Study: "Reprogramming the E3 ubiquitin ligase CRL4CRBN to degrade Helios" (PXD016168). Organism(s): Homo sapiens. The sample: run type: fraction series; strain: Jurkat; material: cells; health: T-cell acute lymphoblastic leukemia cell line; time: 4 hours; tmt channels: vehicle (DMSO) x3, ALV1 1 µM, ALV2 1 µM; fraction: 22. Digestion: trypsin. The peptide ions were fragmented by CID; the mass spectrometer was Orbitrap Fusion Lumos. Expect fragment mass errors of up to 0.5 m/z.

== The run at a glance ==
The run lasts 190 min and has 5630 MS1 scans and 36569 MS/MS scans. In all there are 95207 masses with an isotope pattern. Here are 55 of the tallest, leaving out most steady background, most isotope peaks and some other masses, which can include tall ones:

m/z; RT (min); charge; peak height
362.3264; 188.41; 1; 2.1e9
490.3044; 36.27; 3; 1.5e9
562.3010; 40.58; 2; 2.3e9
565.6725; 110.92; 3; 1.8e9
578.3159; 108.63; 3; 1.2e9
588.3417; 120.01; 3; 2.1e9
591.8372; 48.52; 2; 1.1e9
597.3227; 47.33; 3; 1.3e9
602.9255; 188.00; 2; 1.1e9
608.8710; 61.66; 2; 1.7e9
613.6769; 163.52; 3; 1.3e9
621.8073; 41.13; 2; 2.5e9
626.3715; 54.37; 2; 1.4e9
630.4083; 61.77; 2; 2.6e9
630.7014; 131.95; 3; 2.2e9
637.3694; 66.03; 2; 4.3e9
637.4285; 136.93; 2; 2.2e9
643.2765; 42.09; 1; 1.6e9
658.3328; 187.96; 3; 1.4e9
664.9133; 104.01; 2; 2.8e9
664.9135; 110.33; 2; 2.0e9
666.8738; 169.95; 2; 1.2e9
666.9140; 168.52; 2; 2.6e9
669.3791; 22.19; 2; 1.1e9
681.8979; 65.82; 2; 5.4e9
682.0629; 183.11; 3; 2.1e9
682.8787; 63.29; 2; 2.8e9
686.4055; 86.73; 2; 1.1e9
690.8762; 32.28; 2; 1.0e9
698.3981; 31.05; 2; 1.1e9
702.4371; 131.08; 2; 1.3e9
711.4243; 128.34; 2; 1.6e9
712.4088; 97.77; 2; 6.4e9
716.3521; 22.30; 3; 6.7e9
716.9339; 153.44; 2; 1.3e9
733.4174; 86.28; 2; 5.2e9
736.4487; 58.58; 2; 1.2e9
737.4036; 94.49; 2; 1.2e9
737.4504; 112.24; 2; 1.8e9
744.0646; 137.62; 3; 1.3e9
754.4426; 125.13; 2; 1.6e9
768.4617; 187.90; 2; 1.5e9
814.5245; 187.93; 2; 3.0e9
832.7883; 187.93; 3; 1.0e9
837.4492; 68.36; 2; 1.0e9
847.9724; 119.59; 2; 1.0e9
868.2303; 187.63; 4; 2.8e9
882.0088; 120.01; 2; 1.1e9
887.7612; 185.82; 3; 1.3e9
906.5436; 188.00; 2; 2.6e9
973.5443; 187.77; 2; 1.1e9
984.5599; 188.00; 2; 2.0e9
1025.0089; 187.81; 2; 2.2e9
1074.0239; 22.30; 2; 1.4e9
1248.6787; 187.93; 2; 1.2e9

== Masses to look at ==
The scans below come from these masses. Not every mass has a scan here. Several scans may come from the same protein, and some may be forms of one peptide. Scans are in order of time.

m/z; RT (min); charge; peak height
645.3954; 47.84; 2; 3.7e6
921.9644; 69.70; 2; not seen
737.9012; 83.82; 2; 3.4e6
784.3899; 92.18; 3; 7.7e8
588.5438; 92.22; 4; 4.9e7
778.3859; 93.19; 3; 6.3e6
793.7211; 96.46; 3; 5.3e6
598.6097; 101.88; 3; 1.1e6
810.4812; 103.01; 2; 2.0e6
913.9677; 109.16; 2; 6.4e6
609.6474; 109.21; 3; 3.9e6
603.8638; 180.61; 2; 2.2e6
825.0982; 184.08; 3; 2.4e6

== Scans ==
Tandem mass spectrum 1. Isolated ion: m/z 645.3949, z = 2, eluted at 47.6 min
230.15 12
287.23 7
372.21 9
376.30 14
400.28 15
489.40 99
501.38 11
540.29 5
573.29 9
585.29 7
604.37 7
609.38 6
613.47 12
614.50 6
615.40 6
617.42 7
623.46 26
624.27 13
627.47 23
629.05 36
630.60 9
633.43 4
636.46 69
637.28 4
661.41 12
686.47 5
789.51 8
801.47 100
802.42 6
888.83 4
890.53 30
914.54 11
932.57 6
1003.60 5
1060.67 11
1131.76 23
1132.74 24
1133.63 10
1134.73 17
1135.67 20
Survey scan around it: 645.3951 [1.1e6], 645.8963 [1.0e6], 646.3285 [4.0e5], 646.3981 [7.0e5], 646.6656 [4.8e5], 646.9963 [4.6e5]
Interpreted peaks: 287.23 -> b1 | 372.21 -> a2 | 376.30 -> y1 | 400.28 -> b2 | 489.40 -> y2 | 501.38 -> b3 | 604.37 -> y3 | 636.46 -> precursor-H2O 2+ | 661.41 -> y4 | 686.47 -> b5 | 789.51 -> y5 | 801.47 -> b6 | 802.42 -> b6 iso1 | 890.53 -> y6 | 914.54 -> b7 | 1003.60 -> y7
Putative peptide: [TMT6plex]-GITQGDLK[TMT6plex] - 99%
Protein: Transcription regulator protein BACH2 (BACH2, Q9BYV9)

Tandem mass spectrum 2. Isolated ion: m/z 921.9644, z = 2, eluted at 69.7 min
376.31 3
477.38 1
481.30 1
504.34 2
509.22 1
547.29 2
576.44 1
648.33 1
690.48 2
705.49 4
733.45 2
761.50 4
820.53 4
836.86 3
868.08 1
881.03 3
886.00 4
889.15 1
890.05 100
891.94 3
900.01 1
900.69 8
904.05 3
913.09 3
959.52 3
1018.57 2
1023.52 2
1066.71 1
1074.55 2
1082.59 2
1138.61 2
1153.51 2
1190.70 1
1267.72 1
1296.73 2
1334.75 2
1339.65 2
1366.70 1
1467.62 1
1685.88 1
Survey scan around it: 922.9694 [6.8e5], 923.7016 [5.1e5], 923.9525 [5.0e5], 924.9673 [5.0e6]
Interpreted peaks: 376.31 -> y1 | 477.38 -> y2 | 547.29 -> b3 | 576.44 -> y3 | 705.49 -> y4 | 761.50 -> b5 | 820.53 -> y5 | 913.09 -> precursor-H2O 2+ | 1023.52 -> b7 | 1082.59 -> y7 | 1138.61 -> b8 | 1366.70 -> b10
Putative peptide: [TMT6plex]-GMETIM[Oxidation]DDEVTK[TMT6plex] - 99%
Protein: Glycerol-3-phosphate acyltransferase 4 (GPAT4, Q86UL3)

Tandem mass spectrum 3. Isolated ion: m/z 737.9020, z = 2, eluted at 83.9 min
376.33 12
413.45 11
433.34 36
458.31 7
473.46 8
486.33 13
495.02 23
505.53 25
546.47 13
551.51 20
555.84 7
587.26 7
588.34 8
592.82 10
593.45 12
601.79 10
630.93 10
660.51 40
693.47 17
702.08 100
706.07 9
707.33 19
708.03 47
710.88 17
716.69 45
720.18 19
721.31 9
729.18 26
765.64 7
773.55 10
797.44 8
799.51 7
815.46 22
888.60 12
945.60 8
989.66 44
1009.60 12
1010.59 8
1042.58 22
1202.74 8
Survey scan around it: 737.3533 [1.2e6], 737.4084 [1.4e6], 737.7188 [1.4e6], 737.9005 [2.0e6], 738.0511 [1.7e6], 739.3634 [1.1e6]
Interpreted peaks: 376.33 -> y1 | 433.34 -> y2 | 458.31 -> a5 | 486.33 -> b5 | 546.47 -> y3 | 587.26 -> b6 | 630.93 -> y10 2+ | 660.51 -> y4 | 729.18 -> precursor-H2O 2+ | 773.55 -> y5 | 797.44 -> b8-H2O | 815.46 -> b8 | 888.60 -> y6 | 989.66 -> y7 | 1042.58 -> b10
Putative peptide: DVDGVTDINLGK[TMT6plex] - 99%
Protein: Monofunctional C1-tetrahydrofolate synthase, mitochondrial (MTHFD1L, Q6UB35)

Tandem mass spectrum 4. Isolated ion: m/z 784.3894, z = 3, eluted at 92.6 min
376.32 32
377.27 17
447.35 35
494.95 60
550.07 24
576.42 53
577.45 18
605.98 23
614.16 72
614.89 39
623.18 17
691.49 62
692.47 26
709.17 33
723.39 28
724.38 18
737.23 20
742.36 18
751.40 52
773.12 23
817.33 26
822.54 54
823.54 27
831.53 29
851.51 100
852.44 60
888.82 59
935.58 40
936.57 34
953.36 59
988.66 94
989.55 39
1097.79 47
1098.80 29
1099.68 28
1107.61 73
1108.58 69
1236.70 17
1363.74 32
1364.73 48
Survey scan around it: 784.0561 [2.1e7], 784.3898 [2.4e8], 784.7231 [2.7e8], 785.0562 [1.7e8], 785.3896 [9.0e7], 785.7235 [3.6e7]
Interpreted peaks: 376.32 -> y1 | 447.35 -> y2 | 494.95 -> y6 2+ | 576.42 -> y3 | 577.45 -> y3 iso1 | 623.18 -> y8 2+ | 691.49 -> y4 | 692.47 -> y4 iso1 | 709.17 -> y10 2+ | 723.39 -> b4 | 742.36 -> b11-H2O 2+ or b11-NH3 2+ | 822.54 -> b5 | 823.54 -> b5 iso1 | 851.51 -> y5 | 852.44 -> y5 iso1 | 888.82 -> b13 2+ | 935.58 -> b6 | 953.36 -> b14 2+ | 988.66 -> b15 2+ or y6 | 1107.61 -> b8 | 1363.74 -> b10
Putative peptide: [TMT6plex]-FSVC[Carbamidomethyl]VLGDQQHC[Carbamidomethyl]DEAK[TMT6plex] - 99%
Protein: Large ribosomal subunit protein uL1 (RPL10A, P62906)

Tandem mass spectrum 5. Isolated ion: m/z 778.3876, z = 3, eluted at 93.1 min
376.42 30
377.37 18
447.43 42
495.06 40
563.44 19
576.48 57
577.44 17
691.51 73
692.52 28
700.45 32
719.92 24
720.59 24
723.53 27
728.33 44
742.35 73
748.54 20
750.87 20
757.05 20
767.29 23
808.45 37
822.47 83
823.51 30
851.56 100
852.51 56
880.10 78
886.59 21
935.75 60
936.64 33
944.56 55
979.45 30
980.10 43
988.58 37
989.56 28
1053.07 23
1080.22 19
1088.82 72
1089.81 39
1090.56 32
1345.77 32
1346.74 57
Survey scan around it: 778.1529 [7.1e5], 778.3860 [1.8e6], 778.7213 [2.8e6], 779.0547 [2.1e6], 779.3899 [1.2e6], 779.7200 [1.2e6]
Compared with scan 4, the neutral mass is about 18.01 Da lighter. Recurring here: that scan's b4, y1, y2, y3, y4, y5 and y6 2+. Shifted by that mass: scan 4's b10 to 1345.77.
Interpreted peaks: 376.42 -> y1 | 447.43 -> y2 | 495.06 -> y6 2+ | 563.44 -> b3 | 576.48 -> y3 | 577.44 -> y3 iso1 | 691.51 -> y4 | 692.52 -> y4 iso1 | 723.53 -> b4 | 742.35 -> b11 2+ | 851.56 -> y5 | 852.51 -> y5 iso1 | 935.75 -> y14 2+ | 979.45 -> b15 2+ or y15 2+ | 988.58 -> y6 | 989.56 -> y6 iso1 | 1345.77 -> b10
Putative peptide: [TMT6plex]-FSVC[Carbamidomethyl]VLGD[Dehydrated]QQHC[Carbamidomethyl]DEAK[TMT6plex] - 85%; or something unlisted - 15%
Protein: Large ribosomal subunit protein uL1 (RPL10A, P62906)

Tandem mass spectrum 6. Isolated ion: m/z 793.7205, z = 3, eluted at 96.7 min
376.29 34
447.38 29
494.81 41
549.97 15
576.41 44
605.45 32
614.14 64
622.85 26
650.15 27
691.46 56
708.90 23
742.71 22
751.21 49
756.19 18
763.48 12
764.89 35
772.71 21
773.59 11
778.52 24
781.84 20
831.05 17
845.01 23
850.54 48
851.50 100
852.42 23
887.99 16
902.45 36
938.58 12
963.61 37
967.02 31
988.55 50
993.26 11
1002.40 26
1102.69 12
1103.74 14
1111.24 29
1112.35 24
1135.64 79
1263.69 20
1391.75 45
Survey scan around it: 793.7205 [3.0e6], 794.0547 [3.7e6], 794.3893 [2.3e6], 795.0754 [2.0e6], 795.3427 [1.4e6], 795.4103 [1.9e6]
Relative to scan 4, the neutral mass is about 27.99 Da heavier. The peaks in common include scan 4's y1, y2, y3, y4, y5, y6 2+, y8 2+ and y10 2+. Moved by the same mass, divided by the ion's charge: scan 4's b5 to 850.54, b6 to 963.61, b8 to 1135.64, b10 to 1391.75, b13 2+ to 902.45.
Interpreted peaks: 376.29 -> y1 | 447.38 -> y2 | 494.81 -> y6 2+ | 576.41 -> y3 | 622.85 -> y8 2+ | 691.46 -> y4 | 708.90 -> y10 2+ | 764.89 -> b11 2+ | 845.01 -> b12 2+ | 850.54 -> b5 | 851.50 -> y5 | 852.42 -> y5 iso1 | 902.45 -> b13 2+ | 963.61 -> b6 | 967.02 -> b14 2+ | 988.55 -> y6 | 1002.40 -> b15 2+ or y15 2+ | 1135.64 -> b8 | 1263.69 -> b9 | 1391.75 -> b10
Putative peptide: [TMT6plex]-FS[Formyl]VC[Carbamidomethyl]VLGDQQHC[Carbamidomethyl]DEAK[TMT6plex] - 80%; or something unlisted - 20%
Protein: Large ribosomal subunit protein uL1 (RPL10A, P62906), if the peptide is right

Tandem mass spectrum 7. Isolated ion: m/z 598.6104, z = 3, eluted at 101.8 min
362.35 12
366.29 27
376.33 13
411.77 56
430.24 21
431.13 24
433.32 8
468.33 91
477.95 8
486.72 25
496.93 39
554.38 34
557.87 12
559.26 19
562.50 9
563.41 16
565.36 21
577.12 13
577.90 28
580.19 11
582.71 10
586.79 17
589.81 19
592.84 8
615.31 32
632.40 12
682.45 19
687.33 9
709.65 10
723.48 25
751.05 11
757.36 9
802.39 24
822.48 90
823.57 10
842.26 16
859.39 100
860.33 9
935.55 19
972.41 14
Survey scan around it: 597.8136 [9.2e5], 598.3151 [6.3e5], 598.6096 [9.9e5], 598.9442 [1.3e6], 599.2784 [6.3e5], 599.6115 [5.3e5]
Against scan 4, this peptide measures about 557.34 Da lighter. The peaks in common include that scan's b4, b5 and b6. Shifted by that mass, divided by the ion's charge: scan 4's y10 2+ to 430.24 (y7 2+ here).
Interpreted peaks: 411.77 -> b5 2+ | 430.24 -> y7 2+ | 431.13 -> y3 | 468.33 -> b6 2+ | 486.72 -> y8 2+ | 496.93 -> b7 2+ | 554.38 -> b8 2+ | 559.26 -> y4 | 563.41 -> b3 | 592.84 -> precursor-H2O 3+ | 682.45 -> b10 2+ | 687.33 -> y5 | 709.65 -> y12 2+ | 723.48 -> b4 | 751.05 -> b11 2+ | 802.39 -> y6 | 822.48 -> b5 | 823.57 -> b5 iso1 | 859.39 -> y7 | 860.33 -> y7 iso1 | 935.55 -> b6 | 972.41 -> y8
Putative peptide: [TMT6plex]-FSVC[Carbamidomethyl]VLGDQQHC[Carbamidomethyl]D - 99%
Protein: Large ribosomal subunit protein uL1 (RPL10A, P62906)

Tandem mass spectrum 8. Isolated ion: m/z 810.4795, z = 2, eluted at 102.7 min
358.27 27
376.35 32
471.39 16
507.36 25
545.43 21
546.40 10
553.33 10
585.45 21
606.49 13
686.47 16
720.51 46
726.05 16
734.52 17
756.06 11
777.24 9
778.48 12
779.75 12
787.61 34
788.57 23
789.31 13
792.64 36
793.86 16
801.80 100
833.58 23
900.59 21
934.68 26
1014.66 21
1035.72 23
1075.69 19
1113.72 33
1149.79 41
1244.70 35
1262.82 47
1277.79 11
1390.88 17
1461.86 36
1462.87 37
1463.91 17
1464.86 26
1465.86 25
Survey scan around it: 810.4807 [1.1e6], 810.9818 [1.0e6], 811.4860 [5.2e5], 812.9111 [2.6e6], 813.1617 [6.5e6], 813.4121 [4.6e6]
Interpreted peaks: 358.27 -> b1 | 376.35 -> y1 | 471.39 -> b2 | 507.36 -> y2 | 585.45 -> b3 | 606.49 -> y3 | 686.47 -> b4 | 720.51 -> y4 | 787.61 -> b5 | 801.80 -> precursor-H2O 2+ | 833.58 -> y5 | 900.59 -> b6 | 934.68 -> y6 | 1014.66 -> b7 | 1035.72 -> y7 | 1113.72 -> b8 | 1149.79 -> y8 | 1244.70 -> b9 | 1262.82 -> y9
Putative peptide: [TMT6plex]-QLNTTINVMK[TMT6plex] - 99%
Protein: Myb/SANT-like DNA-binding domain-containing protein 4 (MSANTD4, Q8NCY6)

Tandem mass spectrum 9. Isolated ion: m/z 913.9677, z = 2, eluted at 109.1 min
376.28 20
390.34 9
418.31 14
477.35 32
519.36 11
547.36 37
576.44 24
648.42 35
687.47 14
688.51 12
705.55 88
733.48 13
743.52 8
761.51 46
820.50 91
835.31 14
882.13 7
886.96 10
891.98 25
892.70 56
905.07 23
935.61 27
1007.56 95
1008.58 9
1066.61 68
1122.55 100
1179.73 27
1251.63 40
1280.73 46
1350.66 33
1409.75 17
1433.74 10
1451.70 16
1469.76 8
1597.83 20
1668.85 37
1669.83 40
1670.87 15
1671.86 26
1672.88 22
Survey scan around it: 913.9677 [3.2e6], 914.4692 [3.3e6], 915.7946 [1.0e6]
Relative to scan 2, this peptide measures about 15.99 Da lighter. Shared peaks include scan 2's b3, b5, y1, y2, y3, y4 and y5. Shifted by that mass: scan 2's b7 to 1007.56, b8 to 1122.55, b10 to 1350.66, y7 to 1066.61.
Interpreted peaks: 376.28 -> y1 | 390.34 -> a2 | 418.31 -> b2 | 477.35 -> y2 | 519.36 -> a3 | 547.36 -> b3 | 576.44 -> y3 | 648.42 -> b4 | 687.47 -> y4-H2O | 705.55 -> y4 | 733.48 -> a5 | 743.52 -> b5-H2O | 761.51 -> b5 | 820.50 -> y5 | 892.70 -> b6 | 905.07 -> precursor-H2O 2+ | 935.61 -> y6 | 1007.56 -> b7 | 1008.58 -> b7 iso1 | 1066.61 -> y7 | 1122.55 -> b8 | 1179.73 -> y8 | 1251.63 -> b9 | 1280.73 -> y9 | 1350.66 -> b10 | 1409.75 -> y10 | 1433.74 -> b11-H2O | 1451.70 -> b11
Putative peptide: [TMT6plex]-GMETIMDDEVTK[TMT6plex] - 99%
Protein: Glycerol-3-phosphate acyltransferase 4 (GPAT4, Q86UL3)

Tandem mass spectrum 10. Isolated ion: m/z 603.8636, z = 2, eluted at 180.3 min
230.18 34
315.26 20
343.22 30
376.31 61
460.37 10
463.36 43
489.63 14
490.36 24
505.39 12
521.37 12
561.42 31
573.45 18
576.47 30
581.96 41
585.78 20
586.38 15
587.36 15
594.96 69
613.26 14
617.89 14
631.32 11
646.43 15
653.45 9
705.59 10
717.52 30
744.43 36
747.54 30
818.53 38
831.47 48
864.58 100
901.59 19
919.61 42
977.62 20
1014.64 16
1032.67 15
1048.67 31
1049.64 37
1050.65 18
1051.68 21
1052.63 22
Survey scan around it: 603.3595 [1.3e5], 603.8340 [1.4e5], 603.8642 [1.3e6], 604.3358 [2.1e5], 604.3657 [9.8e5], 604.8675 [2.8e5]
Interpreted peaks: 315.26 -> a1 | 343.22 -> b1 | 460.37 -> y4 | 490.36 -> b2 | 561.42 -> b3 | 594.96 -> precursor-H2O 2+ | 646.43 -> y5 | 717.52 -> y6 | 747.54 -> b4 | 818.53 -> b5 | 864.58 -> y7 | 901.59 -> b6-H2O | 919.61 -> b6 | 1014.64 -> b7-H2O | 1032.67 -> b7
Putative peptide: [TMT6plex]-IFAWATLR - 99%
Protein: Glycerol-3-phosphate acyltransferase 4 (GPAT4, Q86UL3)

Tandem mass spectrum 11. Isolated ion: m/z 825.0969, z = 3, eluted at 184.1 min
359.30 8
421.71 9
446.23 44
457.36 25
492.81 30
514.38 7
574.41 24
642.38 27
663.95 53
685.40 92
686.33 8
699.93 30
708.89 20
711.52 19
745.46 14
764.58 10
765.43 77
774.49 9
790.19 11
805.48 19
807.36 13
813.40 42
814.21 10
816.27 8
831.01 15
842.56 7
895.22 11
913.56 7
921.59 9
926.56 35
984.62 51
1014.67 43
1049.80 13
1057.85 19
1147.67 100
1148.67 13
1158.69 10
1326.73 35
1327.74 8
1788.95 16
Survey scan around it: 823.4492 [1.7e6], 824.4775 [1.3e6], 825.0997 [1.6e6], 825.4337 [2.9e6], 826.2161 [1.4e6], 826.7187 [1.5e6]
Interpreted peaks: 359.30 -> y3 | 421.71 -> b6 2+ | 446.23 -> y4 | 457.36 -> b7 2+ | 492.81 -> b8 2+ | 574.41 -> b9 2+ | 663.95 -> y13 2+ | 685.40 -> y7 | 686.33 -> y7 iso1 | 699.93 -> b12-H2O 2+ | 708.89 -> b12 2+ | 711.52 -> b5 | 745.46 -> y14 2+ | 765.43 -> b13-H2O 2+ | 774.49 -> b13 2+ | 807.36 -> y16-H2O 2+ | 813.40 -> y8 | 814.21 -> y8 iso1 | 816.27 -> y16 2+ | 831.01 -> b14 2+ | 842.56 -> b6 | 895.22 -> b15 2+ | 913.56 -> b7 | 926.56 -> y9 | 984.62 -> b8 | 1014.67 -> b18 2+ | 1057.85 -> b19 2+ | 1147.67 -> b9 | 1148.67 -> b9 iso1 | 1158.69 -> y11 | 1326.73 -> y13 | 1327.74 -> y13 iso1 | 1788.95 -> b15
Putative peptide: [TMT6plex]-VPDGIMAAYPATMLQPAASPSR - 99%
Protein: Hormone-sensitive lipase (LIPE, Q05469)

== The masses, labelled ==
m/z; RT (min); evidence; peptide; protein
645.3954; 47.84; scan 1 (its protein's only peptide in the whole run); [TMT6plex]-GITQGDLK[TMT6plex]; BACH2 (rests on one peptide)
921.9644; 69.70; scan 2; [TMT6plex]-GMETIM[Oxidation]DDEVTK[TMT6plex]; GPAT4
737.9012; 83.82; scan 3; DVDGVTDINLGK[TMT6plex]; MTHFD1L
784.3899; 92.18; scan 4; [TMT6plex]-FSVC[Carbamidomethyl]VLGDQQHC[Carbamidomethyl]DEAK[TMT6plex]; RPL10A
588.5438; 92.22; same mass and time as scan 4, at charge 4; [TMT6plex]-FSVC[Carbamidomethyl]VLGDQQHC[Carbamidomethyl]DEAK[TMT6plex]; RPL10A
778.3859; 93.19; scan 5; [TMT6plex]-FSVC[Carbamidomethyl]VLGD[Dehydrated]QQHC[Carbamidomethyl]DEAK[TMT6plex]; RPL10A
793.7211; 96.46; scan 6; [TMT6plex]-FS[Formyl]VC[Carbamidomethyl]VLGDQQHC[Carbamidomethyl]DEAK[TMT6plex] (uncertain); RPL10A, if the peptide is right
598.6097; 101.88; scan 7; [TMT6plex]-FSVC[Carbamidomethyl]VLGDQQHC[Carbamidomethyl]D; RPL10A
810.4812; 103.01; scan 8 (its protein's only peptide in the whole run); [TMT6plex]-QLNTTINVMK[TMT6plex]; MSANTD4 (rests on one peptide)
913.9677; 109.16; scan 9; [TMT6plex]-GMETIMDDEVTK[TMT6plex]; GPAT4
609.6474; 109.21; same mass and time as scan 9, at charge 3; [TMT6plex]-GMETIMDDEVTK[TMT6plex]; GPAT4
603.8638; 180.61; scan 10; [TMT6plex]-IFAWATLR; GPAT4
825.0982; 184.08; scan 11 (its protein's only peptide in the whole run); [TMT6plex]-VPDGIMAAYPATMLQPAASPSR; LIPE (rests on one peptide)

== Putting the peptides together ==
- Scans 2, 9 and 10: 2 peptides of Glycerol-3-phosphate acyltransferase 4 (GPAT4, Q86UL3). These scans cover residues 53-60 and 122-133 of its 456 residues.
- Scans 4, 5 and 7: 2 peptides of Large ribosomal subunit protein uL1 (RPL10A, P62906). These scans cover residues 63-78 of its 217 residues. Scan 6 may belong here too.